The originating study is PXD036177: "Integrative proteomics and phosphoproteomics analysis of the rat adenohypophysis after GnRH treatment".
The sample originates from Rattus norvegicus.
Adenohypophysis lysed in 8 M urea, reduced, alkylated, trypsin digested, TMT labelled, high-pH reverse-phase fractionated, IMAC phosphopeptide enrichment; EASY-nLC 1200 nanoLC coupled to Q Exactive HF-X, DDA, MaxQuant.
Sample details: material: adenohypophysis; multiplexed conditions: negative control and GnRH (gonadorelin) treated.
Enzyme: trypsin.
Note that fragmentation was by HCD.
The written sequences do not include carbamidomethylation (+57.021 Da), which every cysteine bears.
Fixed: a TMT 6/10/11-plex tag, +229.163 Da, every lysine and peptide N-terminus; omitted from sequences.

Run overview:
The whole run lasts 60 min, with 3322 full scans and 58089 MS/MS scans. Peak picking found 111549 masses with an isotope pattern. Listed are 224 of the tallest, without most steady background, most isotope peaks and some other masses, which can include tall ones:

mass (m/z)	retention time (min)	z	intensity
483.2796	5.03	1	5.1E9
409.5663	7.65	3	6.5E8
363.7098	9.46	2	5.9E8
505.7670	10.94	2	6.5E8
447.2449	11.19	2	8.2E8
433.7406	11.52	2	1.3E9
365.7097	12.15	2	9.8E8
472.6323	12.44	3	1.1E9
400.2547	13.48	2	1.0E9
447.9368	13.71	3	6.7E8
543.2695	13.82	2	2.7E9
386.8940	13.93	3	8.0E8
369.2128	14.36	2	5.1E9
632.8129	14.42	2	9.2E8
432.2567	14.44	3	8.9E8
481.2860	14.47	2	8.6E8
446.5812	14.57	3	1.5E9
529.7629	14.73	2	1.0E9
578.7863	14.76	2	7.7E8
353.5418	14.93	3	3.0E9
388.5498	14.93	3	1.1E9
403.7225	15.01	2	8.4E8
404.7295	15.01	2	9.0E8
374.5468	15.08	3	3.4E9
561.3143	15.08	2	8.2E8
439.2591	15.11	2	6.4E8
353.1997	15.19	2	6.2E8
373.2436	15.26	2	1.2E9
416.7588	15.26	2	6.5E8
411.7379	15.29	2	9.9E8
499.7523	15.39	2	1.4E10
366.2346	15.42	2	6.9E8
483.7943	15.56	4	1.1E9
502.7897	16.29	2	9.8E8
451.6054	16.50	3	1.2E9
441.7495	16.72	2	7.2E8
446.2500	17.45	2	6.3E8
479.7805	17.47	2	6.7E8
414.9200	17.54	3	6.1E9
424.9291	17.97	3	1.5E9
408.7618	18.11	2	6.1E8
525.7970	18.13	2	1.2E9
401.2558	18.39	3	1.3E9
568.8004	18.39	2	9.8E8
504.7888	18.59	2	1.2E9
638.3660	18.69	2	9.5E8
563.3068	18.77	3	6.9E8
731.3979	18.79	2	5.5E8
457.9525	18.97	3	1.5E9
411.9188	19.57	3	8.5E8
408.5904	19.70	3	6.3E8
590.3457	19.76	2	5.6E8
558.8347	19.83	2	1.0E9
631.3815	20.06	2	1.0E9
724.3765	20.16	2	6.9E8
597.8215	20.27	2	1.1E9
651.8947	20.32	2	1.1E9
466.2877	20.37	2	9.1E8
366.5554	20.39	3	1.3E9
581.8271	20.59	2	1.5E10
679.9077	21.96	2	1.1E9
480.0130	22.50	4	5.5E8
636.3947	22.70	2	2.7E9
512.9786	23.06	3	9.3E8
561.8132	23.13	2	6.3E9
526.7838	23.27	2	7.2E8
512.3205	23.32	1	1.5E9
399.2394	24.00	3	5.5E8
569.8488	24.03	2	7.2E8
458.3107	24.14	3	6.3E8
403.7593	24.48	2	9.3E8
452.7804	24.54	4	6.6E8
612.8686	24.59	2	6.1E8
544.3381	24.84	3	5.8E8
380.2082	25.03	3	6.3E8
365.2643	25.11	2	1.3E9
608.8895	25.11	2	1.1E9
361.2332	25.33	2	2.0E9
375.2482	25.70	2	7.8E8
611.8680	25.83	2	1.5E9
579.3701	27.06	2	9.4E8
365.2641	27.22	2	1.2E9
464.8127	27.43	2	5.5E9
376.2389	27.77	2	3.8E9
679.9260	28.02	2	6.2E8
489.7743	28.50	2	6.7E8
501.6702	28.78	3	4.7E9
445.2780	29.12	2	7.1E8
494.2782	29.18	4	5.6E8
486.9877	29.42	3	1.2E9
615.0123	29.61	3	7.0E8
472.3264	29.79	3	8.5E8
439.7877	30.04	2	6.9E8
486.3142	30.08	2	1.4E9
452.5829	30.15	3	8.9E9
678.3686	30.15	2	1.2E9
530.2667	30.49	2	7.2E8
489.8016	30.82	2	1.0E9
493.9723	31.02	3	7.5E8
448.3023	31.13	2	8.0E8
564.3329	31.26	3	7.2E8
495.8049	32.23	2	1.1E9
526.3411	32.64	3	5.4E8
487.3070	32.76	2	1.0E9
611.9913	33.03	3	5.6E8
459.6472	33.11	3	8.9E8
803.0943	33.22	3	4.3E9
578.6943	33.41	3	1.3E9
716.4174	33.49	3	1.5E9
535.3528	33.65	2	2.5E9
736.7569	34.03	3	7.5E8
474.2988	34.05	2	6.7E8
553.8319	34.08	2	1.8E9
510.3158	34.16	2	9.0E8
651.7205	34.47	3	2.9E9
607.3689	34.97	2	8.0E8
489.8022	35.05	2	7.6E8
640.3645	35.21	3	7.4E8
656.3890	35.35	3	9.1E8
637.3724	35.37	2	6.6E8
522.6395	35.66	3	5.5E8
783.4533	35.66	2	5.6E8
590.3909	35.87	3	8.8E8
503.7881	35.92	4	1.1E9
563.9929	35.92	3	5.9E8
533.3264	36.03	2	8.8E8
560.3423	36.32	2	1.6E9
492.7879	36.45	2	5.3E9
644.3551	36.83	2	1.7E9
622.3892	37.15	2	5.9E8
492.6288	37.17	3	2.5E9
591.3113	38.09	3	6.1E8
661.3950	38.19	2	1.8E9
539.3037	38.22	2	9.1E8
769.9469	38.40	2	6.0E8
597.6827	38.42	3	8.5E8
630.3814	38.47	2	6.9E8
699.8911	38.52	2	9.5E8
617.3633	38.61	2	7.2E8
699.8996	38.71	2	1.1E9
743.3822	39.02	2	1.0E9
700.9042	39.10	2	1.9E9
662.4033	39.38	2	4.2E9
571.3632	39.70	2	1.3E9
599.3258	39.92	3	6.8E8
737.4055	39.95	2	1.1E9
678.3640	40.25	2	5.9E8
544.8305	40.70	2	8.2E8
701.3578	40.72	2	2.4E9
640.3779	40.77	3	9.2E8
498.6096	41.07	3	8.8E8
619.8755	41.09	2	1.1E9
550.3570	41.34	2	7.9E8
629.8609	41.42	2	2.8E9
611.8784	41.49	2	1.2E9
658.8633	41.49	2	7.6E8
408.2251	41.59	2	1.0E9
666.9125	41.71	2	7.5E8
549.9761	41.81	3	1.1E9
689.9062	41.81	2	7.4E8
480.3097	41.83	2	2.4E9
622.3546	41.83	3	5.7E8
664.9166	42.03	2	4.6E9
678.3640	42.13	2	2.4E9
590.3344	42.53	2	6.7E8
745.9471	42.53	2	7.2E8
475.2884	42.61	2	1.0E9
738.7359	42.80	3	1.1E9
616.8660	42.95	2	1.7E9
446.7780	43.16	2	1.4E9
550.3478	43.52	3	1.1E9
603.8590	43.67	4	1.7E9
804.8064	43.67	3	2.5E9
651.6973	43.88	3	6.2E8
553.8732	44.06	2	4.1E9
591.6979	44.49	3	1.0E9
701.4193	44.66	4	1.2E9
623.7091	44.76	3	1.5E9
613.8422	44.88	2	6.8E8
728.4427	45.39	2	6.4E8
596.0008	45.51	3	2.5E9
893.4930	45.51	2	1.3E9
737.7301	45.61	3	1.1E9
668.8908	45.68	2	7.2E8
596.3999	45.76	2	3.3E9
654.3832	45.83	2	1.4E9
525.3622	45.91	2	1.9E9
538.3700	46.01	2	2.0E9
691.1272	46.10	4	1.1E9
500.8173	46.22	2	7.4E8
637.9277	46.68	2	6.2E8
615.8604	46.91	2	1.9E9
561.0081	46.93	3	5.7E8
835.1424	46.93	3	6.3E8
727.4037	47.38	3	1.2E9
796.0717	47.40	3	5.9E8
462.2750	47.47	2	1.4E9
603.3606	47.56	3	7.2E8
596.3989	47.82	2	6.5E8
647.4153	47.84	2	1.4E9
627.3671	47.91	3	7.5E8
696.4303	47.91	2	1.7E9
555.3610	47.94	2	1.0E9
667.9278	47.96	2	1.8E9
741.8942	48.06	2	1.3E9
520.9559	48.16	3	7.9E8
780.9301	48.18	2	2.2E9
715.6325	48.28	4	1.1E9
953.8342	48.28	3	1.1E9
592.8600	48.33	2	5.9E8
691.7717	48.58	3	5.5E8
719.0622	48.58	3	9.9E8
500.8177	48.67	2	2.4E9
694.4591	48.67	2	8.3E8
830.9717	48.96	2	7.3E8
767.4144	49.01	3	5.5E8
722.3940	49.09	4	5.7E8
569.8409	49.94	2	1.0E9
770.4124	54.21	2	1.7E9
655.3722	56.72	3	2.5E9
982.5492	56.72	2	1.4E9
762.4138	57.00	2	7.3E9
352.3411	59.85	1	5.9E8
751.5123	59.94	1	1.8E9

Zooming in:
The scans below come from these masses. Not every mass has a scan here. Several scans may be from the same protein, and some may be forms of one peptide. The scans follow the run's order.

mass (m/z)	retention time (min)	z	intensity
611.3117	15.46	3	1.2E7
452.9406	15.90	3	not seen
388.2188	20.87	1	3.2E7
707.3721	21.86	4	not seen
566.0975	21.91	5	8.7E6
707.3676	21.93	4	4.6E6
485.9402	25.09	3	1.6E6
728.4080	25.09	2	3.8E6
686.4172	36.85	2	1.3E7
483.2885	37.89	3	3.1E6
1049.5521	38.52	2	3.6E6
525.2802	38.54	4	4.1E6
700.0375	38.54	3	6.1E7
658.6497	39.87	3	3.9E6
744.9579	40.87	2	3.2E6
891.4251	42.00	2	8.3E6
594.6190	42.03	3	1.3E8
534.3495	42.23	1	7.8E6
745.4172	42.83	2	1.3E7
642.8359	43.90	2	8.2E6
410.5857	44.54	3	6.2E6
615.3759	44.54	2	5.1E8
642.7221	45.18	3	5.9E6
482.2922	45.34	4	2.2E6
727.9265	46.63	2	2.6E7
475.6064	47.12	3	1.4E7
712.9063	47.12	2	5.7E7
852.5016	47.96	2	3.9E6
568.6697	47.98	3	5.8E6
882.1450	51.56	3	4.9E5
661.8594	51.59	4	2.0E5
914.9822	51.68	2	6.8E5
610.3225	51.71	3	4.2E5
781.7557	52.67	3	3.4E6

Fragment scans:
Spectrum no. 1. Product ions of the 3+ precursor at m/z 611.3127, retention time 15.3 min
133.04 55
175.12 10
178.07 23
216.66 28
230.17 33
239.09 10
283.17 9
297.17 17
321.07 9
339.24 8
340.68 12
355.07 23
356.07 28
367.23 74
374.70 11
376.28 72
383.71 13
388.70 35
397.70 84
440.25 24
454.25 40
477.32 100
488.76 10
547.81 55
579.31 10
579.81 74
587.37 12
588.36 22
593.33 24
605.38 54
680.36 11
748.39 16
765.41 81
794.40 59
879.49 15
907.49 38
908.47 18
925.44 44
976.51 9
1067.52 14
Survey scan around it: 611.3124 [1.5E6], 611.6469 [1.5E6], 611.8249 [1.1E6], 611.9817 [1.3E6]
Call: HPESNLCCQTK (99%)
Peak annotations:
133.04 55 immonium C(cam)
175.12 10 ?
178.07 23 ?
216.66 28 ?
230.17 33 intact tag
239.09 10 ?
283.17 9 ?
297.17 17 b3++
321.07 9 int CC
339.24 8 a1
340.68 12 b4++
355.07 23 ?
356.07 28 ?
367.23 74 b1
374.70 11 y4-NH3++
376.28 72 y1
383.71 13 ?
388.70 35 b5-H2O++
397.70 84 b5++
440.25 24 ?
454.25 40 b6++
477.32 100 y2
488.76 10 ?
547.81 55 ?
579.31 10 ?
579.81 74 ?
587.37 12 y3-H2O
588.36 22 y3-NH3
593.33 24 b3
605.38 54 y3
680.36 11 b4
748.39 16 y4-NH3
765.41 81 y4
794.40 59 b5
879.49 15 a6
907.49 38 b6
908.47 18 ?
925.44 44 y5
976.51 9 ?
1067.52 14 b7

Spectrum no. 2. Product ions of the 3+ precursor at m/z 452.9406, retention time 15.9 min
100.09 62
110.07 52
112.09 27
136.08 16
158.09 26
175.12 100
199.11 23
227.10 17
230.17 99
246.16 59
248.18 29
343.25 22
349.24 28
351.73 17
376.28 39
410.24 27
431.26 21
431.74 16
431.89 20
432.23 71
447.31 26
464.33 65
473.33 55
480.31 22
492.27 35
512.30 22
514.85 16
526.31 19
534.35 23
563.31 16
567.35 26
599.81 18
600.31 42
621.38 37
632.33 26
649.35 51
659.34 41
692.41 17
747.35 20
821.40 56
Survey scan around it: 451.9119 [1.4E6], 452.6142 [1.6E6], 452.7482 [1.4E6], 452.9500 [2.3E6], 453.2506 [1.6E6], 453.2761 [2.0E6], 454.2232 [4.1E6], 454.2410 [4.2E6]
Call: LHSPASSAK isolated at M+1 (99%)
Peak annotations:
100.09 62 ?
110.07 52 immonium H
112.09 27 ?
136.08 16 ?
158.09 26 ?
175.12 100 ?
199.11 23 ?
227.10 17 ?
230.17 99 intact tag
246.16 59 ?
248.18 29 ?
343.25 22 b1
349.24 28 ?
351.73 17 ?
376.28 39 y1
410.24 27 ?
431.26 21 ?
431.74 16 ?
431.89 20 ?
432.23 71 ?
447.31 26 y2
464.33 65 ?
473.33 55 ?
480.31 22 b2
492.27 35 ?
512.30 22 ?
514.85 16 ?
526.31 19 ?
534.35 23 y3
563.31 16 ?
567.35 26 b3
599.81 18 ?
600.31 42 ?
621.38 37 y4
632.33 26 ?
649.35 51 ?
659.34 41 ?
692.41 17 y5
747.35 20 ?
821.40 56 ?

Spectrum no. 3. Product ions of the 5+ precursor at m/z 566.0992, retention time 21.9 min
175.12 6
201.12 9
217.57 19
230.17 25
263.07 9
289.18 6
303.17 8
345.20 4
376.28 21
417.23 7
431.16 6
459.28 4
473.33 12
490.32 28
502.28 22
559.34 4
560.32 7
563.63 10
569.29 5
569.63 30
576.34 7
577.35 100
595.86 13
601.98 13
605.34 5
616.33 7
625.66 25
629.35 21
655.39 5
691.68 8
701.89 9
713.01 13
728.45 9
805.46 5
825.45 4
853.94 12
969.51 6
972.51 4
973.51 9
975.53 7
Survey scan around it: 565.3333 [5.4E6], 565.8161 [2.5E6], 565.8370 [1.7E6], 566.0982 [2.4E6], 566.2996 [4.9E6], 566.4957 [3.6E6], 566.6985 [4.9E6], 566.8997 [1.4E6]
Call: HTHIDKPDCSGPAM[Oxidation]DISNK (99%)
Peak annotations:
175.12 6 ?
201.12 9 int IS
217.57 19 ?
230.17 25 intact tag
263.07 9 int M[Oxidation]D
289.18 6 ?
303.17 8 b3++
345.20 4 ?
376.28 21 y1
417.23 7 b5++
431.16 6 int PAM[Oxidation]D
459.28 4 ?
473.33 12 ?
490.32 28 y2
502.28 22 ?
559.34 4 y3-H2O
560.32 7 ?
563.63 10 ?
569.29 5 ?
569.63 30 b11+++
576.34 7 ?
577.35 100 y3
595.86 13 b6++
601.98 13 b12+++
605.34 5 b3
616.33 7 ?
625.66 25 b13+++
629.35 21 ?
655.39 5 ?
691.68 8 ?
701.89 9 b8++
713.01 13 b15+++
728.45 9 ?
805.46 5 y5
825.45 4 ?
853.94 12 b11++
969.51 6 ?
972.51 4 ?
973.51 9 ?
975.53 7 ?

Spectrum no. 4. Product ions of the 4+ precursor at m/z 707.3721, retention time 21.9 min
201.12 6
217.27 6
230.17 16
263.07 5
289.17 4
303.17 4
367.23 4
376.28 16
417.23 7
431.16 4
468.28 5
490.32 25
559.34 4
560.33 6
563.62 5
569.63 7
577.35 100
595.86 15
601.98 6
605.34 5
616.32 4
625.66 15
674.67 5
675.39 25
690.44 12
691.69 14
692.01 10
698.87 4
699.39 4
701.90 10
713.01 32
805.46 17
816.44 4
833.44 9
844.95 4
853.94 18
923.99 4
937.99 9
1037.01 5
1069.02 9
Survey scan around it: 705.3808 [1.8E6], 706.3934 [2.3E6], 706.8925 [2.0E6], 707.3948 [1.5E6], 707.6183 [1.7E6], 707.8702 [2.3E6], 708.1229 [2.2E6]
The same neutral mass as scan 3, in a different charge state and at about the same time. Shared peaks include scan 3's b11+++, b12+++, b13+++, b15+++, y1, y2, y3 and y5.
Call: HTHIDKPDCSGPAM[Oxidation]DISNK (99%)
Peak annotations:
201.12 6 int IS
217.27 6 ?
230.17 16 intact tag
263.07 5 int M[Oxidation]D
289.17 4 ?
303.17 4 b3++
367.23 4 b1
376.28 16 y1
417.23 7 b5++
431.16 4 int PAM[Oxidation]D
468.28 5 b2
490.32 25 y2
559.34 4 y3-H2O
560.33 6 y3-NH3
563.62 5 ?
569.63 7 b11+++
577.35 100 y3
595.86 15 b6++
601.98 6 b12+++
605.34 5 b3
616.32 4 ?
625.66 15 b13+++
674.67 5 b14+++
675.39 25 ?
690.44 12 y4
691.69 14 ?
692.01 10 ?
698.87 4 ?
699.39 4 ?
701.90 10 b8++
713.01 32 b15+++
805.46 17 y5
816.44 4 ?
833.44 9 b5
844.95 4 ?
853.94 18 b11++
923.99 4 ?
937.99 9 b13++
1037.01 5 ?
1069.02 9 b15++

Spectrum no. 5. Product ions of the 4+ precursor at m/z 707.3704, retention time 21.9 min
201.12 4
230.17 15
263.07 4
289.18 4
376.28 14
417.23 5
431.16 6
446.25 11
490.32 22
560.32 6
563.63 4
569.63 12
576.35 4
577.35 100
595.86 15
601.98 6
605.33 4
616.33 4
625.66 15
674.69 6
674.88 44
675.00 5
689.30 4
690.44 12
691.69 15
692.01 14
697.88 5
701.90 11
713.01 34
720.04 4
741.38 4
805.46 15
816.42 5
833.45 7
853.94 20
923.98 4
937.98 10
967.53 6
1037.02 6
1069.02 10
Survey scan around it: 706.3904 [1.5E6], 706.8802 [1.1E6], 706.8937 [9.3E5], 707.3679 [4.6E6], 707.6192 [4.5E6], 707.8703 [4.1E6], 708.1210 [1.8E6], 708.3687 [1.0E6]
Same precursor as scan 4 and at about the same time. Shared peaks include scan 4's b13+++, b15++, b15+++, y1, y2, y3, y4 and y5.
Call: HTHIDKPDCSGPAM[Oxidation]DISNK (99%)
Peak annotations:
201.12 4 int IS
230.17 15 intact tag
263.07 4 int M[Oxidation]D
289.18 4 y3++
376.28 14 y1
417.23 5 b5++
431.16 6 int PAM[Oxidation]D
446.25 11 ?
490.32 22 y2
560.32 6 y3-NH3
563.63 4 ?
569.63 12 b11+++
576.35 4 ?
577.35 100 y3
595.86 15 b6++
601.98 6 b12+++
605.33 4 b3
616.33 4 ?
625.66 15 b13+++
674.69 6 ?
674.88 44 ?
675.00 5 ?
689.30 4 ?
690.44 12 y4
691.69 15 ?
692.01 14 ?
697.88 5 ?
701.90 11 b8++
713.01 34 b15+++
720.04 4 ?
741.38 4 y16+++
805.46 15 y5
816.42 5 b10-H2O++
833.45 7 b5
853.94 20 b11++
923.98 4 ?
937.98 10 b13++
967.53 6 ?
1037.02 6 ?
1069.02 10 b15++

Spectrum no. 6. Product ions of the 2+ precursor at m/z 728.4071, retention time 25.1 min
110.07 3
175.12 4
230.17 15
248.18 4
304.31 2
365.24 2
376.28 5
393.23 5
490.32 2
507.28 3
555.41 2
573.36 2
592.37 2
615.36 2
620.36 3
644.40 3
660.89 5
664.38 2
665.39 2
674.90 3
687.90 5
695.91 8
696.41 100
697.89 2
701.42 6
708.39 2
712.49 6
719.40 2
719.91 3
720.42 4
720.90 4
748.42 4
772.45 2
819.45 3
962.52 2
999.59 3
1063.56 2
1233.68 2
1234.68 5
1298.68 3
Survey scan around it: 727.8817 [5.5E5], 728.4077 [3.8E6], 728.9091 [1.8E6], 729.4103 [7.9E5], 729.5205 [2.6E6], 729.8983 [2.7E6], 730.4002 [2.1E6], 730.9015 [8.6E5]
Call: YNLQAM[Oxidation]NK (99%)
Peak annotations:
110.07 3 ?
175.12 4 ?
230.17 15 intact tag
248.18 4 ?
304.31 2 ?
365.24 2 a1
376.28 5 y1
393.23 5 b1
490.32 2 y2
507.28 3 b2
555.41 2 ?
573.36 2 y3-CH4SO
592.37 2 a3
615.36 2 ?
620.36 3 b3
644.40 3 ?
660.89 5 ?
664.38 2 ?
665.39 2 ?
674.90 3 ?
687.90 5 ?
695.91 8 ?
696.41 100 precursor-CH4SO++
697.89 2 ?
701.42 6 ?
708.39 2 y4
712.49 6 ?
719.40 2 precursor-H2O++
719.91 3 precursor-H2O++ isotope
720.42 4 ?
720.90 4 ?
748.42 4 b4
772.45 2 y5-CH4SO
819.45 3 b5
962.52 2 ?
999.59 3 ?
1063.56 2 y7
1233.68 2 ?
1234.68 5 ?
1298.68 3 ?

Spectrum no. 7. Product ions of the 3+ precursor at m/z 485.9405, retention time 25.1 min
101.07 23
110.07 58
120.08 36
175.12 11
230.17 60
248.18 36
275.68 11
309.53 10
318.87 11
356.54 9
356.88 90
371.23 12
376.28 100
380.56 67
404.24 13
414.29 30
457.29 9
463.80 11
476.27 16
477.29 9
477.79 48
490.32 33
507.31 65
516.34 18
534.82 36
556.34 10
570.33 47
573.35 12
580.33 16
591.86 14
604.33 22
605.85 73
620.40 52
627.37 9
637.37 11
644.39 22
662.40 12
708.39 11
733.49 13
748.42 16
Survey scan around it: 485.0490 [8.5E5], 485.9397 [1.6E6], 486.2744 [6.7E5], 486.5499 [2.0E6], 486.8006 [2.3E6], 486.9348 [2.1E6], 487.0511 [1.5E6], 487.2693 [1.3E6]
The same neutral mass as scan 6, in a different charge state and at about the same time. Recurring here: scan 6's b4, y1, y2 and y4.
Call: YNLQAM[Oxidation]NK (90%)
Peak annotations:
101.07 23 immonium Q
110.07 58 ?
120.08 36 ?
175.12 11 ?
230.17 60 intact tag
248.18 36 ?
275.68 11 ?
309.53 10 ?
318.87 11 ?
356.54 9 ?
356.88 90 ?
371.23 12 ?
376.28 100 y1
380.56 67 ?
404.24 13 ?
414.29 30 ?
457.29 9 ?
463.80 11 ?
476.27 16 ?
477.29 9 ?
477.79 48 ?
490.32 33 y2
507.31 65 ?
516.34 18 ?
534.82 36 ?
556.34 10 ?
570.33 47 ?
573.35 12 y3-CH4SO
580.33 16 ?
591.86 14 ?
604.33 22 ?
605.85 73 ?
620.40 52 ?
627.37 9 ?
637.37 11 ?
644.39 22 y4-CH4SO
662.40 12 ?
708.39 11 y4
733.49 13 ?
748.42 16 b4

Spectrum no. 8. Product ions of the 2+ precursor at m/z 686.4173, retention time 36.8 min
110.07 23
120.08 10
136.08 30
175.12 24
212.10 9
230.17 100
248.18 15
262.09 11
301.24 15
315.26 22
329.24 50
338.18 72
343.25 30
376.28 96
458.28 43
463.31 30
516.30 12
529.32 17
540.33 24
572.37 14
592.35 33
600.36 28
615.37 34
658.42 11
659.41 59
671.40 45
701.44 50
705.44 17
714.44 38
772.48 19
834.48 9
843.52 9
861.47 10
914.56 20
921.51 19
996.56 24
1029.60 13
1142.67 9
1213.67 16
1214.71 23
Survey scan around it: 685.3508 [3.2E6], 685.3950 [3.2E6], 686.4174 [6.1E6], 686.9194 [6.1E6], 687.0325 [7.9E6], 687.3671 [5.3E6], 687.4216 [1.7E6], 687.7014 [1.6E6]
Call: IDAAAPLDK (99%)
Peak annotations:
110.07 23 ?
120.08 10 ?
136.08 30 ?
175.12 24 ?
212.10 9 ?
230.17 100 intact tag
248.18 15 ?
262.09 11 ?
301.24 15 ?
315.26 22 a1
329.24 50 ?
338.18 72 ?
343.25 30 b1
376.28 96 y1
458.28 43 b2
463.31 30 ?
516.30 12 ?
529.32 17 b3
540.33 24 ?
572.37 14 ?
592.35 33 ?
600.36 28 b4
615.37 34 ?
658.42 11 ?
659.41 59 ?
671.40 45 b5
701.44 50 y4
705.44 17 ?
714.44 38 ?
772.48 19 y5
834.48 9 ?
843.52 9 y6
861.47 10 ?
914.56 20 y7
921.51 19 ?
996.56 24 b8
1029.60 13 ?
1142.67 9 ?
1213.67 16 ?
1214.71 23 ?
Probable co-eluting peptide: ATNVVM[Oxidation]NYSEIESK/3 at m/z 687.03, with 463.31: y2 | 516.30: b3 | 592.35: y3 | 615.37: b4 | 705.44: y4 | 714.44: b5 | 834.48: y5 | 861.47: b6 | 921.51: y6

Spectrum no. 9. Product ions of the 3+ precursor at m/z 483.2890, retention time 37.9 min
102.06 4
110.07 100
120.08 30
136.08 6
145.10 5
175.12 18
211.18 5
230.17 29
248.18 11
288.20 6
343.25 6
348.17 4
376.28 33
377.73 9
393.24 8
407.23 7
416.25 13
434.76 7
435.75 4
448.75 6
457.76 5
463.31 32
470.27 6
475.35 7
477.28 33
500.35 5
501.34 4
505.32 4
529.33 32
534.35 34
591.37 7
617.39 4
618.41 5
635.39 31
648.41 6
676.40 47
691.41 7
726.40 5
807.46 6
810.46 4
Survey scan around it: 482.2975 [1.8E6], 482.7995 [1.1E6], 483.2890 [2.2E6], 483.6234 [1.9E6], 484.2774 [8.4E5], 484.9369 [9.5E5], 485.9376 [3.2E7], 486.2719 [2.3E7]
Call: WIFHTASK (99%)
Peak annotations:
102.06 4 ?
110.07 100 immonium H
120.08 30 immonium F
136.08 6 ?
145.10 5 ?
175.12 18 ?
211.18 5 ?
230.17 29 intact tag
248.18 11 ?
288.20 6 ?
343.25 6 ?
348.17 4 ?
376.28 33 y1
377.73 9 y5-H2O++
393.24 8 ?
407.23 7 b4++
416.25 13 b1
434.76 7 ?
435.75 4 ?
448.75 6 b5-H2O++
457.76 5 b5++
463.31 32 y2
470.27 6 ?
475.35 7 ?
477.28 33 precursor-H2O+++
500.35 5 ?
501.34 4 a2
505.32 4 ?
529.33 32 b2
534.35 34 y3
591.37 7 ?
617.39 4 y4-H2O
618.41 5 ?
635.39 31 y4
648.41 6 a3
676.40 47 b3
691.41 7 ?
726.40 5 ?
807.46 6 ?
810.46 4 ?

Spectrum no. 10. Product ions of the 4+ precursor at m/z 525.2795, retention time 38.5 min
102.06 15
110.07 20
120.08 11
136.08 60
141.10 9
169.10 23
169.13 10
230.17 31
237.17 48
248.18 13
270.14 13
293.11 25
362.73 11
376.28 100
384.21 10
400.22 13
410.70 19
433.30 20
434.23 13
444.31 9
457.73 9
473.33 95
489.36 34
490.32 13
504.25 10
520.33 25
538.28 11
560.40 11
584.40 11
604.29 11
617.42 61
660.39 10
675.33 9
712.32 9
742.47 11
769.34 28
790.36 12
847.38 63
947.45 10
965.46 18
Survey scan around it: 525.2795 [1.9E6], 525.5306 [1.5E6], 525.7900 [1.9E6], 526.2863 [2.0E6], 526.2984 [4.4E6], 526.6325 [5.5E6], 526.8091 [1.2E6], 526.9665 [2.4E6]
Call: GM[Oxidation]YDGPVYEVPATPK (99%)
Peak annotations:
102.06 15 immonium E
110.07 20 ?
120.08 11 ?
136.08 60 immonium Y
141.10 9 int PA-CO
169.10 23 int PA
169.13 10 ?
230.17 31 intact tag
237.17 48 y2++
248.18 13 ?
270.14 13 int PAT
293.11 25 int YE
362.73 11 y5-H2O++
376.28 100 y1
384.21 10 ?
400.22 13 ?
410.70 19 ?
433.30 20 ?
434.23 13 b2
444.31 9 ?
457.73 9 ?
473.33 95 y2
489.36 34 ?
490.32 13 ?
504.25 10 ?
520.33 25 ?
538.28 11 ?
560.40 11 ?
584.40 11 ?
604.29 11 ?
617.42 61 ?
660.39 10 ?
675.33 9 ?
712.32 9 b4
742.47 11 y5
769.34 28 b5
790.36 12 ?
847.38 63 ?
947.45 10 b7-H2O
965.46 18 b7

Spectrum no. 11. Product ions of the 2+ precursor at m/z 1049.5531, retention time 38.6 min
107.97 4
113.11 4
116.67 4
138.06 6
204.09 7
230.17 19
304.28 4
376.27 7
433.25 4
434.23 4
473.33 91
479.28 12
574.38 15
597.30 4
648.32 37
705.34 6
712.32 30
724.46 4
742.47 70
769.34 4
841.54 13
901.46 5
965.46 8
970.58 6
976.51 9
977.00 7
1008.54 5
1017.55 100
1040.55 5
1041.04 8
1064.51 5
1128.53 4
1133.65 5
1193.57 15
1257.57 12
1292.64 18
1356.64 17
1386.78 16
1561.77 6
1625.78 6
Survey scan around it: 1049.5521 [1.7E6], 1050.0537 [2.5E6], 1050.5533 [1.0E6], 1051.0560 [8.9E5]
Same neutral mass as scan 10, at another charge and at about the same time. Recurring here: scan 10's b2, b4, b5, b7, y1, y2 and y5.
Call: GM[Oxidation]YDGPVYEVPATPK (99%)
Peak annotations:
107.97 4 ?
113.11 4 ?
116.67 4 ?
138.06 6 ?
204.09 7 ?
230.17 19 intact tag
304.28 4 ?
376.27 7 y1
433.25 4 ?
434.23 4 b2
473.33 91 y2
479.28 12 ?
574.38 15 y3
597.30 4 b3
648.32 37 b4-CH4SO
705.34 6 b5-CH4SO
712.32 30 b4
724.46 4 y5-H2O
742.47 70 y5
769.34 4 b5
841.54 13 y6
901.46 5 b7-CH4SO
965.46 8 b7
970.58 6 y7
976.51 9 ?
977.00 7 ?
1008.54 5 ?
1017.55 100 precursor-CH4SO++
1040.55 5 precursor-H2O++
1041.04 8 precursor-NH3++
1064.51 5 ?
1128.53 4 b8
1133.65 5 y8
1193.57 15 b9-CH4SO
1257.57 12 b9
1292.64 18 b10-CH4SO
1356.64 17 b10
1386.78 16 y11
1561.77 6 ?
1625.78 6 b13

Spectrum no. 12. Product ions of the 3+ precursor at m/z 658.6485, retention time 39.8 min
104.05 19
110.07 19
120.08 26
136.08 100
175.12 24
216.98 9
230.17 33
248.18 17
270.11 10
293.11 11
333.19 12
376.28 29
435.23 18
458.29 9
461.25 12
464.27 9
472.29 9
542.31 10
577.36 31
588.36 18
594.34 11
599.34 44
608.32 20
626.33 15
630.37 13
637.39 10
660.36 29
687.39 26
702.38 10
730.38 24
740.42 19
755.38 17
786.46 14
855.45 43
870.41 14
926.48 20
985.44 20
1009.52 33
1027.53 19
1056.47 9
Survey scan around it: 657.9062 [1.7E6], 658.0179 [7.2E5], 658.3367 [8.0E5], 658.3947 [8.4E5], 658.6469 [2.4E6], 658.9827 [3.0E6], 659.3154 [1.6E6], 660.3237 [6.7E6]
Call: PSQGMTSADDFFQGTR (99%)
Peak annotations:
104.05 19 immonium M
110.07 19 ?
120.08 26 immonium F
136.08 100 ?
175.12 24 y1
216.98 9 ?
230.17 33 intact tag
248.18 17 ?
270.11 10 ?
293.11 11 ?
333.19 12 y3
376.28 29 ?
435.23 18 ?
458.29 9 ?
461.25 12 y4
464.27 9 ?
472.29 9 ?
542.31 10 b3
577.36 31 ?
588.36 18 ?
594.34 11 ?
599.34 44 b4
608.32 20 y5
626.33 15 ?
630.37 13 ?
637.39 10 ?
660.36 29 ?
687.39 26 ?
702.38 10 a5
730.38 24 b5
740.42 19 ?
755.38 17 y6
786.46 14 ?
855.45 43 ?
870.41 14 y7
926.48 20 ?
985.44 20 y8
1009.52 33 ?
1027.53 19 ?
1056.47 9 y9

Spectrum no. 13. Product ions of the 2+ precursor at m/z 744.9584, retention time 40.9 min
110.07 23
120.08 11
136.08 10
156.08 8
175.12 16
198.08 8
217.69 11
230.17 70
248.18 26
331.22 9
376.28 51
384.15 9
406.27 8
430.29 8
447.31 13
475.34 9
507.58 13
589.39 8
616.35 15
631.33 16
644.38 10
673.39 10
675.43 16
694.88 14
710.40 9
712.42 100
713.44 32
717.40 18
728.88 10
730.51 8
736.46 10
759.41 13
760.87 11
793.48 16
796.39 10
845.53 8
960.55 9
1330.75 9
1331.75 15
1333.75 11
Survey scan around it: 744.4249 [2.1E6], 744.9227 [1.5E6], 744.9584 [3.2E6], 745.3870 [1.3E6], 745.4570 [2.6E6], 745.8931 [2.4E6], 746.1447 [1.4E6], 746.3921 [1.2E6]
Call: TVVDDIAVAK (99%)
Peak annotations:
110.07 23 ?
120.08 11 ?
136.08 10 ?
156.08 8 ?
175.12 16 ?
198.08 8 ?
217.69 11 ?
230.17 70 intact tag
248.18 26 ?
331.22 9 b1
376.28 51 y1
384.15 9 ?
406.27 8 ?
430.29 8 b2
447.31 13 y2
475.34 9 ?
507.58 13 ?
589.39 8 ?
616.35 15 ?
631.33 16 ?
644.38 10 b4
673.39 10 ?
675.43 16 ?
694.88 14 ?
710.40 9 ?
712.42 100 ?
713.44 32 ?
717.40 18 ?
728.88 10 ?
730.51 8 y5
736.46 10 ?
759.41 13 b5
760.87 11 ?
793.48 16 ?
796.39 10 ?
845.53 8 y6
960.55 9 y7
1330.75 9 ?
1331.75 15 ?
1333.75 11 ?

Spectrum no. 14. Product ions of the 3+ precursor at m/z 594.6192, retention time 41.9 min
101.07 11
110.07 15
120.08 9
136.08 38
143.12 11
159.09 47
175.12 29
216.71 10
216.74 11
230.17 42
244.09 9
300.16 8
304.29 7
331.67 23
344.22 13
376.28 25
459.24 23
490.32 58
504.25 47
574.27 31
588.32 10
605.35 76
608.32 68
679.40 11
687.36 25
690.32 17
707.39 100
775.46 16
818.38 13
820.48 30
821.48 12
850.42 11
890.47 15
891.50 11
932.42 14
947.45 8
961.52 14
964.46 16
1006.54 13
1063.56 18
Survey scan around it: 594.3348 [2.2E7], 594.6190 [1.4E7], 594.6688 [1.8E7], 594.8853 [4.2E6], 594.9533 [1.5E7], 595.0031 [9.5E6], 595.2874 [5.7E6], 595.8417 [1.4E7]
Call: NCWQNYLDFHR (99%)
Peak annotations:
101.07 11 immonium Q
110.07 15 immonium H
120.08 9 immonium F
136.08 38 immonium Y
143.12 11 ?
159.09 47 immonium W
175.12 29 y1
216.71 10 ?
216.74 11 ?
230.17 42 intact tag
244.09 9 ?
300.16 8 ?
304.29 7 ?
331.67 23 ?
344.22 13 b1
376.28 25 ?
459.24 23 y3
490.32 58 ?
504.25 47 b2
574.27 31 y4
588.32 10 ?
605.35 76 ?
608.32 68 ?
679.40 11 ?
687.36 25 y5
690.32 17 b3
707.39 100 ?
775.46 16 ?
818.38 13 b4
820.48 30 ?
821.48 12 ?
850.42 11 y6
890.47 15 ?
891.50 11 ?
932.42 14 b5
947.45 8 y7-NH3
961.52 14 ?
964.46 16 y7
1006.54 13 ?
1063.56 18 ?

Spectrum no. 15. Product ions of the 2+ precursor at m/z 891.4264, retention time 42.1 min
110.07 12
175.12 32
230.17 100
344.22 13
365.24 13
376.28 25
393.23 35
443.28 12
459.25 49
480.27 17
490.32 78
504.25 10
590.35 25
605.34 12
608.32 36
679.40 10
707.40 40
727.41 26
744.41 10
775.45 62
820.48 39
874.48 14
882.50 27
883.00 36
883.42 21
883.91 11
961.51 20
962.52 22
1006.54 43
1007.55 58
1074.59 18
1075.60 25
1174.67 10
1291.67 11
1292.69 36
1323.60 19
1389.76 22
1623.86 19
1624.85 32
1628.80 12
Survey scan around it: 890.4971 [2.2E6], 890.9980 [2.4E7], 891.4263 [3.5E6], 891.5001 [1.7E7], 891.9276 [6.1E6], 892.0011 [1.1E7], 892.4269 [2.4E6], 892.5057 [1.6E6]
The same neutral mass as scan 14, in a different charge state and at about the same time. The peaks in common include that scan's b1, b2, y1 and y3.
Call: NCWQNYLDFHR (90%)
Peak annotations:
110.07 12 immonium H
175.12 32 y1
230.17 100 intact tag
344.22 13 b1
365.24 13 ?
376.28 25 ?
393.23 35 ?
443.28 12 ?
459.25 49 y3
480.27 17 ?
490.32 78 ?
504.25 10 b2
590.35 25 ?
605.34 12 ?
608.32 36 ?
679.40 10 ?
707.40 40 ?
727.41 26 ?
744.41 10 ?
775.45 62 ?
820.48 39 ?
874.48 14 ?
882.50 27 ?
883.00 36 ?
883.42 21 ?
883.91 11 ?
961.51 20 ?
962.52 22 ?
1006.54 43 ?
1007.55 58 ?
1074.59 18 ?
1075.60 25 ?
1174.67 10 ?
1291.67 11 ?
1292.69 36 ?
1323.60 19 b8
1389.76 22 ?
1623.86 19 ?
1624.85 32 ?
1628.80 12 ?

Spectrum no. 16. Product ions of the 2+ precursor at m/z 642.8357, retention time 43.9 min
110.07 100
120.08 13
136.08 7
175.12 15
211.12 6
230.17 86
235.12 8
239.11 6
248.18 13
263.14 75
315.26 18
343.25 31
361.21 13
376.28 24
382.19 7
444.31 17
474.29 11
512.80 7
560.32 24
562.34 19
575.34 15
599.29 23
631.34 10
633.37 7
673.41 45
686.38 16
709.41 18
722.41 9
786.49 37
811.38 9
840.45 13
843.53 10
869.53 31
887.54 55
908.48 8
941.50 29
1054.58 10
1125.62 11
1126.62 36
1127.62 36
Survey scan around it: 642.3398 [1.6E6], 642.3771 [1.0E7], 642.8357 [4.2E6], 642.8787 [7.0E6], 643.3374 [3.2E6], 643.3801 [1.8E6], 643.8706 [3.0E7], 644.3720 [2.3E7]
Call: MLPDYFNR (90%)
Peak annotations:
110.07 100 ?
120.08 13 immonium F
136.08 7 immonium Y
175.12 15 y1
211.12 6 ?
230.17 86 intact tag
235.12 8 ?
239.11 6 ?
248.18 13 ?
263.14 75 ?
315.26 18 ?
343.25 31 ?
361.21 13 b1
376.28 24 ?
382.19 7 ?
444.31 17 ?
474.29 11 b2
512.80 7 ?
560.32 24 ?
562.34 19 ?
575.34 15 ?
599.29 23 y4
631.34 10 ?
633.37 7 ?
673.41 45 ?
686.38 16 b4
709.41 18 ?
722.41 9 ?
786.49 37 ?
811.38 9 y6
840.45 13 ?
843.53 10 ?
869.53 31 ?
887.54 55 ?
908.48 8 ?
941.50 29 ?
1054.58 10 ?
1125.62 11 ?
1126.62 36 ?
1127.62 36 ?

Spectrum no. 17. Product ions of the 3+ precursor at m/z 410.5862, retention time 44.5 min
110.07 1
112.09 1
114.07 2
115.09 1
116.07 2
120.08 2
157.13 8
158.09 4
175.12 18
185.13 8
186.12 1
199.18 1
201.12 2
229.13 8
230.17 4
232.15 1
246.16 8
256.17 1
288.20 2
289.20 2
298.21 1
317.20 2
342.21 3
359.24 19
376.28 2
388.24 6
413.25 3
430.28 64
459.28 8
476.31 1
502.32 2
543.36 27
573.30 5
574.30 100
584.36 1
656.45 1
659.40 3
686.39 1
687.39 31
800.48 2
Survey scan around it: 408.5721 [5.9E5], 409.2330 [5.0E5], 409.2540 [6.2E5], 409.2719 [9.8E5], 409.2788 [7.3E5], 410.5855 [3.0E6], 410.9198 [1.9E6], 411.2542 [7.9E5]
Call: SAADIIALAR (99%)
Peak annotations:
110.07 1 ?
112.09 1 immonium R-NH3
114.07 2 ?
115.09 1 ?
116.07 2 ?
120.08 2 ?
157.13 8 int IA-CO
158.09 4 y1-NH3
175.12 18 y1
185.13 8 int IA
186.12 1 ?
199.18 1 ?
201.12 2 ?
229.13 8 y2-NH3
230.17 4 intact tag
232.15 1 ?
246.16 8 y2
256.17 1 int ALA
288.20 2 ?
289.20 2 a1
298.21 1 int IIA
317.20 2 b1
342.21 3 y3-NH3
359.24 19 y3
376.28 2 ?
388.24 6 b2
413.25 3 y4-NH3
430.28 64 y4
459.28 8 b3
476.31 1 ?
502.32 2 ?
543.36 27 y5
573.30 5 ?
574.30 100 b4
584.36 1 ?
656.45 1 y6
659.40 3 a5
686.39 1 ?
687.39 31 b5
800.48 2 b6

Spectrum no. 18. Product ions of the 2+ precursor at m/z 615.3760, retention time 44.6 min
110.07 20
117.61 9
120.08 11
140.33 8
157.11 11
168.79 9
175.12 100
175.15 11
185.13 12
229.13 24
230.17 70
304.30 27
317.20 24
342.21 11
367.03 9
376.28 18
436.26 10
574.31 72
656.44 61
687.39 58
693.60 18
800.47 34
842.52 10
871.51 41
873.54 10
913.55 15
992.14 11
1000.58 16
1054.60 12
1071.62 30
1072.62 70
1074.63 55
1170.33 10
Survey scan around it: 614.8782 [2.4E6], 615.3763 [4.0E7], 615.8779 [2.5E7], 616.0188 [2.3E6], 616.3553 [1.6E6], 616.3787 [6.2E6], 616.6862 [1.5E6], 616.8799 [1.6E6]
Same neutral mass as scan 17, in a different charge state and at about the same time. Recurring here: scan 17's b1, b4, b5, b6, y1 and y6.
Call: SAADIIALAR (99%)
Peak annotations:
110.07 20 ?
117.61 9 ?
120.08 11 ?
140.33 8 ?
157.11 11 y1-H2O
168.79 9 ?
175.12 100 y1
175.15 11 ?
185.13 12 int IA
229.13 24 y2-NH3
230.17 70 intact tag
304.30 27 ?
317.20 24 b1
342.21 11 y3-NH3
367.03 9 ?
376.28 18 ?
436.26 10 ?
574.31 72 b4
656.44 61 y6
687.39 58 b5
693.60 18 ?
800.47 34 b6
842.52 10 y8
871.51 41 b7
873.54 10 ?
913.55 15 y9
992.14 11 ?
1000.58 16 ?
1054.60 12 ?
1071.62 30 ?
1072.62 70 ?
1074.63 55 ?
1170.33 10 ?

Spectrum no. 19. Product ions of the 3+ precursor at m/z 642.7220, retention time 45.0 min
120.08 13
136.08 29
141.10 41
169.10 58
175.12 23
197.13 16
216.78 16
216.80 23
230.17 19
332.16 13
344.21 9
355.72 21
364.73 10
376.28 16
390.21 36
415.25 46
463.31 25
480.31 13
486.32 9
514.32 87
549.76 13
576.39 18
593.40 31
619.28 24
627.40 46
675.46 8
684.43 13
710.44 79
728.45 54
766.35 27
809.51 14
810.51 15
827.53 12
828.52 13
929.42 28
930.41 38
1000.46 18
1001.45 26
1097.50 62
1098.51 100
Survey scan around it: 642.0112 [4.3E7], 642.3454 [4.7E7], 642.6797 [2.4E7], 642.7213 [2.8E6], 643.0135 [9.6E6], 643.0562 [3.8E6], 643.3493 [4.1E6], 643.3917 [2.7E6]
Call: LHIPPAYTEVISK (90%)
Peak annotations:
120.08 13 ?
136.08 29 immonium Y
141.10 41 ?
169.10 58 ?
175.12 23 ?
197.13 16 ?
216.78 16 ?
216.80 23 ?
230.17 19 intact tag
332.16 13 ?
344.21 9 ?
355.72 21 ?
364.73 10 ?
376.28 16 y1
390.21 36 ?
415.25 46 ?
463.31 25 y2
480.31 13 b2
486.32 9 ?
514.32 87 ?
549.76 13 ?
576.39 18 y3
593.40 31 b3
619.28 24 ?
627.40 46 ?
675.46 8 y4
684.43 13 ?
710.44 79 ?
728.45 54 ?
766.35 27 ?
809.51 14 ?
810.51 15 ?
827.53 12 ?
828.52 13 ?
929.42 28 ?
930.41 38 ?
1000.46 18 ?
1001.45 26 ?
1097.50 62 ?
1098.51 100 ?
Probable co-eluting peptide: NAVITVPAYFNDSQR/3 at m/z 642.01, with 175.12: y1 | 390.21: y3 | 415.25: b2 | 514.32: b3 | 619.28: y5 | 627.40: b4 | 728.45: b5 | 766.35: y6 | 929.42: y7 | 1097.50: y9

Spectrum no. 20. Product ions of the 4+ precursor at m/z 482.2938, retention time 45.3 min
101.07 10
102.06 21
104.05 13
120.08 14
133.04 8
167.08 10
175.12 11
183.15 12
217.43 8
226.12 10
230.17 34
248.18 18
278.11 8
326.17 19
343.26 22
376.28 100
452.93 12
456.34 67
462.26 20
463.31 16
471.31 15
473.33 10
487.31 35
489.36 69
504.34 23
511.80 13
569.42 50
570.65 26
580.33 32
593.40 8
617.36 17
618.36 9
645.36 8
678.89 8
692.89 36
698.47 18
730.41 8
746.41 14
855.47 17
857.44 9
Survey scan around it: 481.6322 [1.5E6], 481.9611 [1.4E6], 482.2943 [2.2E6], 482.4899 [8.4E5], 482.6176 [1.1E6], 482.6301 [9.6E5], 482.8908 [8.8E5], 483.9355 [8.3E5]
The same neutral mass as scan 19, at another charge and at about the same time. Shared peaks include that scan's b3, y1 and y2.
Call: LHIPPAYTEVISK (90%)
Peak annotations:
101.07 10 ?
102.06 21 immonium E
104.05 13 ?
120.08 14 ?
133.04 8 ?
167.08 10 ?
175.12 11 ?
183.15 12 ?
217.43 8 ?
226.12 10 ?
230.17 34 intact tag
248.18 18 ?
278.11 8 ?
326.17 19 ?
343.26 22 b1
376.28 100 y1
452.93 12 ?
456.34 67 ?
462.26 20 ?
463.31 16 y2
471.31 15 ?
473.33 10 ?
487.31 35 ?
489.36 69 ?
504.34 23 ?
511.80 13 ?
569.42 50 ?
570.65 26 ?
580.33 32 ?
593.40 8 b3
617.36 17 ?
618.36 9 ?
645.36 8 ?
678.89 8 ?
692.89 36 ?
698.47 18 ?
730.41 8 ?
746.41 14 ?
855.47 17 ?
857.44 9 ?

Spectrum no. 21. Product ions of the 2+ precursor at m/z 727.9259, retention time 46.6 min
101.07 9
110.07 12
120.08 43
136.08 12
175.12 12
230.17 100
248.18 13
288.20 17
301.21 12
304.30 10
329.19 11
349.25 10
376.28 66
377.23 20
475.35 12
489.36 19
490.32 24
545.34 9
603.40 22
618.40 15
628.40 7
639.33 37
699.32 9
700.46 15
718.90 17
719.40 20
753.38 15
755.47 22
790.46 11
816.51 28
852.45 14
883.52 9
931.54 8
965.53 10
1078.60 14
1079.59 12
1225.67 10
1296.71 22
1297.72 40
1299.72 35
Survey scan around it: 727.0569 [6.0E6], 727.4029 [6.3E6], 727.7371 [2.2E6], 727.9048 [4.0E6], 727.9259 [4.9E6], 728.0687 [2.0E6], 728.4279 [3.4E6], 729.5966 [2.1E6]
Call: FFDNVINK (99%)
Peak annotations:
101.07 9 ?
110.07 12 ?
120.08 43 immonium F
136.08 12 ?
175.12 12 ?
230.17 100 intact tag
248.18 13 ?
288.20 17 ?
301.21 12 ?
304.30 10 ?
329.19 11 ?
349.25 10 a1
376.28 66 y1
377.23 20 b1
475.35 12 ?
489.36 19 ?
490.32 24 y2
545.34 9 ?
603.40 22 y3
618.40 15 ?
628.40 7 ?
639.33 37 b3
699.32 9 ?
700.46 15 ?
718.90 17 ?
719.40 20 precursor-NH3++
753.38 15 b4
755.47 22 ?
790.46 11 ?
816.51 28 y5
852.45 14 b5
883.52 9 ?
931.54 8 y6
965.53 10 b6
1078.60 14 y7
1079.59 12 b7
1225.67 10 ?
1296.71 22 ?
1297.72 40 ?
1299.72 35 ?

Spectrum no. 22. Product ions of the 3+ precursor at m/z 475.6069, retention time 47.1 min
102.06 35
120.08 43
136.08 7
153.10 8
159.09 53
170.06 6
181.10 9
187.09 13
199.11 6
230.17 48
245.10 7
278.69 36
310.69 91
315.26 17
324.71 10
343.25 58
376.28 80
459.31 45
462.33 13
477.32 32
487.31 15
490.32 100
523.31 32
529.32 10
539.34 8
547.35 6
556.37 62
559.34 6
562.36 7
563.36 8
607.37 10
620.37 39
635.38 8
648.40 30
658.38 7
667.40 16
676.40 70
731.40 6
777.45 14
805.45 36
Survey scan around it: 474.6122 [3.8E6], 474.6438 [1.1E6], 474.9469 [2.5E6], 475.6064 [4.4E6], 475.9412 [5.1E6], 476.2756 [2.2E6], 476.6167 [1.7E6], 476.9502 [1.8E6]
Call: LFWEPM[Oxidation]K (99%)
Peak annotations:
102.06 35 immonium E
120.08 43 immonium F
136.08 7 ?
153.10 8 ?
159.09 53 immonium W
170.06 6 ?
181.10 9 ?
187.09 13 ?
199.11 6 ?
230.17 48 intact tag
245.10 7 int PM[Oxidation]
278.69 36 y3-CH4SO++
310.69 91 y3++
315.26 17 a1
324.71 10 ?
343.25 58 b1
376.28 80 y1
459.31 45 y2-CH4SO
462.33 13 a2
477.32 32 ?
487.31 15 ?
490.32 100 b2
523.31 32 y2
529.32 10 ?
539.34 8 ?
547.35 6 ?
556.37 62 y3-CH4SO
559.34 6 ?
562.36 7 ?
563.36 8 ?
607.37 10 ?
620.37 39 y3
635.38 8 ?
648.40 30 a3
658.38 7 ?
667.40 16 ?
676.40 70 b3
731.40 6 y4-H2O
777.45 14 a4
805.45 36 b4

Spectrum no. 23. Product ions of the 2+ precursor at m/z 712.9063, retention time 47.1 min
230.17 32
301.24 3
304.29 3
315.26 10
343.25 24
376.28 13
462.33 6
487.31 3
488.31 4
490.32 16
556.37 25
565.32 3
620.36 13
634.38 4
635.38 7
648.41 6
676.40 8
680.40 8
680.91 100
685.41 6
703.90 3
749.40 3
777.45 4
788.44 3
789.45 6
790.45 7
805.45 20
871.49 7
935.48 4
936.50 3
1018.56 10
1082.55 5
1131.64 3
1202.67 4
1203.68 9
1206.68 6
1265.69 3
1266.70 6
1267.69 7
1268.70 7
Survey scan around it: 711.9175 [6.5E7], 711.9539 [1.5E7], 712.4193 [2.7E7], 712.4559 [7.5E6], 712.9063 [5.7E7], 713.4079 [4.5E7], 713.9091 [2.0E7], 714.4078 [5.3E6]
The same neutral mass as scan 22, at another charge and at about the same time. Shared peaks include that scan's b1, b2, b3, b4, y1 and y3.
Call: LFWEPM[Oxidation]K (99%)
Peak annotations:
230.17 32 intact tag
301.24 3 ?
304.29 3 ?
315.26 10 a1
343.25 24 b1
376.28 13 y1
462.33 6 a2
487.31 3 ?
488.31 4 ?
490.32 16 b2
556.37 25 y3-CH4SO
565.32 3 ?
620.36 13 y3
634.38 4 ?
635.38 7 ?
648.41 6 a3
676.40 8 b3
680.40 8 ?
680.91 100 precursor-CH4SO++
685.41 6 ?
703.90 3 precursor-H2O++
749.40 3 y4
777.45 4 a4
788.44 3 ?
789.45 6 ?
790.45 7 ?
805.45 20 b4
871.49 7 y5-CH4SO
935.48 4 y5
936.50 3 ?
1018.56 10 y6-CH4SO
1082.55 5 y6
1131.64 3 ?
1202.67 4 ?
1203.68 9 ?
1206.68 6 ?
1265.69 3 ?
1266.70 6 ?
1267.69 7 ?
1268.70 7 ?

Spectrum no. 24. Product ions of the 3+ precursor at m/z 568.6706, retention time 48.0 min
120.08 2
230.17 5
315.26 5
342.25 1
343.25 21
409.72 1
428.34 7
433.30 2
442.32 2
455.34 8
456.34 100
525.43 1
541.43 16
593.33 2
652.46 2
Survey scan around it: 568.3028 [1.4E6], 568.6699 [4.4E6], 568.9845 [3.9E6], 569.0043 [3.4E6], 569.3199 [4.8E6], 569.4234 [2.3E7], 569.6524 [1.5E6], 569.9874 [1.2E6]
Call: VIPLFSPQCGK (90%)
Peak annotations:
120.08 2 immonium F
230.17 5 intact tag
315.26 5 ?
342.25 1 ?
343.25 21 ?
409.72 1 y5++
428.34 7 ?
433.30 2 y2
442.32 2 b2
455.34 8 ?
456.34 100 ?
525.43 1 ?
541.43 16 ?
593.33 2 y3
652.46 2 b4

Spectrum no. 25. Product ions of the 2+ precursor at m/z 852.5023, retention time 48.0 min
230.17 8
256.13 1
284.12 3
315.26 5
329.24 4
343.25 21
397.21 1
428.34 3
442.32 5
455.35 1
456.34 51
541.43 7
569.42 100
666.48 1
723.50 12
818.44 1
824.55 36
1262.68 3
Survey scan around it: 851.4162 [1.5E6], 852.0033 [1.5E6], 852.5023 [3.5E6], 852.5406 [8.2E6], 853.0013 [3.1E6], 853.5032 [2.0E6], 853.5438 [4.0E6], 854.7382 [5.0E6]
Call: VIPLFSPQCGK (90%)
Peak annotations:
230.17 8 intact tag
256.13 1 ?
284.12 3 ?
315.26 5 ?
329.24 4 b1
343.25 21 ?
397.21 1 ?
428.34 3 ?
442.32 5 b2
455.35 1 ?
456.34 51 ?
541.43 7 ?
569.42 100 ?
666.48 1 ?
723.50 12 ?
818.44 1 y5
824.55 36 ?
1262.68 3 y9

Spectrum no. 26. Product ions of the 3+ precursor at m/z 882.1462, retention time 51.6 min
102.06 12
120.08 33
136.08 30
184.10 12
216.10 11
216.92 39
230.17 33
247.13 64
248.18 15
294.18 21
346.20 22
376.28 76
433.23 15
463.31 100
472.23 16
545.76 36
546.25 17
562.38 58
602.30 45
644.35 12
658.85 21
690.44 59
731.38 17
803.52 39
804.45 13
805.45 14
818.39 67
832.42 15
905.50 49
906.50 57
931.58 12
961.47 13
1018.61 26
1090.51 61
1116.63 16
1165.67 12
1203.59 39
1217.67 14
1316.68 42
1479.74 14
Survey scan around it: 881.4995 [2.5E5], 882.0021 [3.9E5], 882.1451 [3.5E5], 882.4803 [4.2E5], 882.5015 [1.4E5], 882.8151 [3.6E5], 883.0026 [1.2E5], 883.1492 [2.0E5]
Call: GDELSTEELLYFSQLQVSK (99%)
Peak annotations:
102.06 12 immonium E
120.08 33 immonium F
136.08 30 immonium Y
184.10 12 ?
216.10 11 int SQ
216.92 39 ?
230.17 33 intact tag
247.13 64 ?
248.18 15 ?
294.18 21 ?
346.20 22 ?
376.28 76 y1
433.23 15 ?
463.31 100 y2
472.23 16 ?
545.76 36 ?
546.25 17 ?
562.38 58 y3
602.30 45 ?
644.35 12 b4
658.85 21 ?
690.44 59 y4
731.38 17 b5
803.52 39 y5
804.45 13 ?
805.45 14 ?
818.39 67 ?
832.42 15 b6
905.50 49 ?
906.50 57 ?
931.58 12 y6
961.47 13 b7
1018.61 26 y7
1090.51 61 b8
1116.63 16 ?
1165.67 12 ?
1203.59 39 b9
1217.67 14 ?
1316.68 42 b10
1479.74 14 b11

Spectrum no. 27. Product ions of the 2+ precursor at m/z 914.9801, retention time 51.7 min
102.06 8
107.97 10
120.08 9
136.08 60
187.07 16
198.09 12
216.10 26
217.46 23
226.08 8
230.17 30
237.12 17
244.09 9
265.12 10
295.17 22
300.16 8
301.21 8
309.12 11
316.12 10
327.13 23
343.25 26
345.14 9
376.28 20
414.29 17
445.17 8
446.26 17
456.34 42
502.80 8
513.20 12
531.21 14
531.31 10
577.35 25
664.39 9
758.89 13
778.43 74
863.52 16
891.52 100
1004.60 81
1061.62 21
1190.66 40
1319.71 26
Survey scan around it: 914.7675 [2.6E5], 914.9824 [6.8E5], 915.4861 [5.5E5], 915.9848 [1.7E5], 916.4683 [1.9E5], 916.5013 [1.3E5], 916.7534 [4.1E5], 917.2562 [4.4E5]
Call: ALYSNILGEENTYL (99%)
Peak annotations:
102.06 8 immonium E
107.97 10 ?
120.08 9 ?
136.08 60 immonium Y
187.07 16 int GE
198.09 12 int NT-H2O
216.10 26 int NT
217.46 23 ?
226.08 8 int EN-H2O
230.17 30 intact tag
237.12 17 int TY-CO
244.09 9 int EN
265.12 10 int TY
295.17 22 y2
300.16 8 int LGE
301.21 8 b1
309.12 11 ?
316.12 10 int GEE
327.13 23 int ENT-H2O
343.25 26 ?
345.14 9 int ENT
376.28 20 ?
414.29 17 b2
445.17 8 ?
446.26 17 ?
456.34 42 ?
502.80 8 ?
513.20 12 ?
531.21 14 ?
531.31 10 ?
577.35 25 b3
664.39 9 b4
758.89 13 ?
778.43 74 b5
863.52 16 a6
891.52 100 b6
1004.60 81 b7
1061.62 21 b8
1190.66 40 b9
1319.71 26 b10

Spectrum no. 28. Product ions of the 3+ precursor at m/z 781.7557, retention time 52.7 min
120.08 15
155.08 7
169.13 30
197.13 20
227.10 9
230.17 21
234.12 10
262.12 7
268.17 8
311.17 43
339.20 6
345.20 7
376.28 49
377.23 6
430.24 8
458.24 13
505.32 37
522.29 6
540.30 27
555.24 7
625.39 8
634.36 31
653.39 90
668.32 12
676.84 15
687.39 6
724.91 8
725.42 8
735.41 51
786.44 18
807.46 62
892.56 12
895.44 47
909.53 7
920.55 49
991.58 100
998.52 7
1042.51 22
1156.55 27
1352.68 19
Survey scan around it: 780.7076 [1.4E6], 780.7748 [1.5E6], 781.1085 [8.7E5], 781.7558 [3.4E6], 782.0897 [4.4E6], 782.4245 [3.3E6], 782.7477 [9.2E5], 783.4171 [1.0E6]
Call: FYLPGLAPVNFCTEEK (99%)
Peak annotations:
120.08 15 immonium F
155.08 7 int PG
169.13 30 int PV-CO
197.13 20 int PV
227.10 9 ?
230.17 21 intact tag
234.12 10 int NF-CO
262.12 7 int NF
268.17 8 int LPG
311.17 43 int PVN
339.20 6 int PGLA
345.20 7 ?
376.28 49 y1
377.23 6 ?
430.24 8 ?
458.24 13 int PVNF
505.32 37 y2
522.29 6 b2-H2O
540.30 27 b2
555.24 7 ?
625.39 8 a3
634.36 31 y3
653.39 90 b3
668.32 12 y9-NH3++
676.84 15 y9++
687.39 6 ?
724.91 8 ?
725.42 8 ?
735.41 51 y4
786.44 18 ?
807.46 62 b5
892.56 12 a6
895.44 47 y5
909.53 7 ?
920.55 49 b6
991.58 100 b7
998.52 7 ?
1042.51 22 y6
1156.55 27 y7
1352.68 19 y9

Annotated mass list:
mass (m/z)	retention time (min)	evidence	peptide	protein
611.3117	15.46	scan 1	HPESNLCCQTK	Adh1
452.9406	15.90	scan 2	LHSPASSAK isolated at M+1	Tbc1d8b
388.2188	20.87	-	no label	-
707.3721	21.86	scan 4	HTHIDKPDCSGPAM[Oxidation]DISNK	Tm9sf2
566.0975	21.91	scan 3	HTHIDKPDCSGPAM[Oxidation]DISNK	Tm9sf2
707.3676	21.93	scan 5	HTHIDKPDCSGPAM[Oxidation]DISNK	Tm9sf2
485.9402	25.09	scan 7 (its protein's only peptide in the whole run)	YNLQAM[Oxidation]NK	Mybbp1a (rests on one peptide)
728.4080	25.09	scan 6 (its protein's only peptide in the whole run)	YNLQAM[Oxidation]NK	Mybbp1a (rests on one peptide)
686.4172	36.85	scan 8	IDAAAPLDK	Adh1
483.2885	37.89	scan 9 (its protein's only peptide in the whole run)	WIFHTASK	RCG51764, isoform CRA_e (A6K3C3) (rests on one peptide)
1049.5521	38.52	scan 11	GM[Oxidation]YDGPVYEVPATPK	Crmp1
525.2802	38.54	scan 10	GM[Oxidation]YDGPVYEVPATPK	Crmp1
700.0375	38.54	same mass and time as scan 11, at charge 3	GM[Oxidation]YDGPVYEVPATPK	Crmp1
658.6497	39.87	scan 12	PSQGMTSADDFFQGTR	Crmp1
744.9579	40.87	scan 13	TVVDDIAVAK	Adh1
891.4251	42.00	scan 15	NCWQNYLDFHR	Cox6b1
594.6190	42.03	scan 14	NCWQNYLDFHR	Cox6b1
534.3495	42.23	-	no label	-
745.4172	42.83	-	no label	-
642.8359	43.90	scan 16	MLPDYFNR	Tbc1d8b
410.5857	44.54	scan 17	SAADIIALAR	Crmp1
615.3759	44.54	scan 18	SAADIIALAR	Crmp1
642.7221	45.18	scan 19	LHIPPAYTEVISK	Tbc1d8b
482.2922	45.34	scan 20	LHIPPAYTEVISK	Tbc1d8b
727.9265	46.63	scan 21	FFDNVINK	Tbc1d8b
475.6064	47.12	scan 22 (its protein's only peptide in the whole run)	LFWEPM[Oxidation]K	Gpx3 (rests on one peptide)
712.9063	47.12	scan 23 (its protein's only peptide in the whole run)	LFWEPM[Oxidation]K	Gpx3 (rests on one peptide)
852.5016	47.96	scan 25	VIPLFSPQCGK	Adh1
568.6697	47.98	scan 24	VIPLFSPQCGK	Adh1
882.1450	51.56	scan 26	GDELSTEELLYFSQLQVSK	Tbc1d8b
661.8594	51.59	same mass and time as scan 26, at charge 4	GDELSTEELLYFSQLQVSK	Tbc1d8b
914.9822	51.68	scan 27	ALYSNILGEENTYL	Slc25a3
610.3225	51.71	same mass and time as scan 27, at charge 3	ALYSNILGEENTYL	Slc25a3
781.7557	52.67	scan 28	FYLPGLAPVNFCTEEK	Tm9sf2

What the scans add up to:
- Scans 1, 8, 13, 24 and 25: 4 peptides of Alcohol dehydrogenase 1 (Adh1, P06757). These scans cover residues 90-100, 106-116 and 152-170 of its 376 residues.
- Scans 2, 16, 19, 20, 21 and 26: 5 peptides of TBC1 domain family member 8B (Tbc1d8b, A0A0G2K9M5). These scans cover residues 601-608, 712-719, 908-920, 925-943 and 1036-1044 of its 1122 residues.
- Scans 3, 4, 5 and 28: 2 peptides of Transmembrane 9 superfamily member 2 (Tm9sf2, Q66HG5). These scans cover residues 36-51 and 242-260 of its 663 residues.
- Scans 10, 11, 12, 17 and 18: 3 peptides of Dihydropyrimidinase-related protein 1 (Crmp1, Q62950). These scans cover residues 79-94, 259-268 and 497-511 of its 572 residues.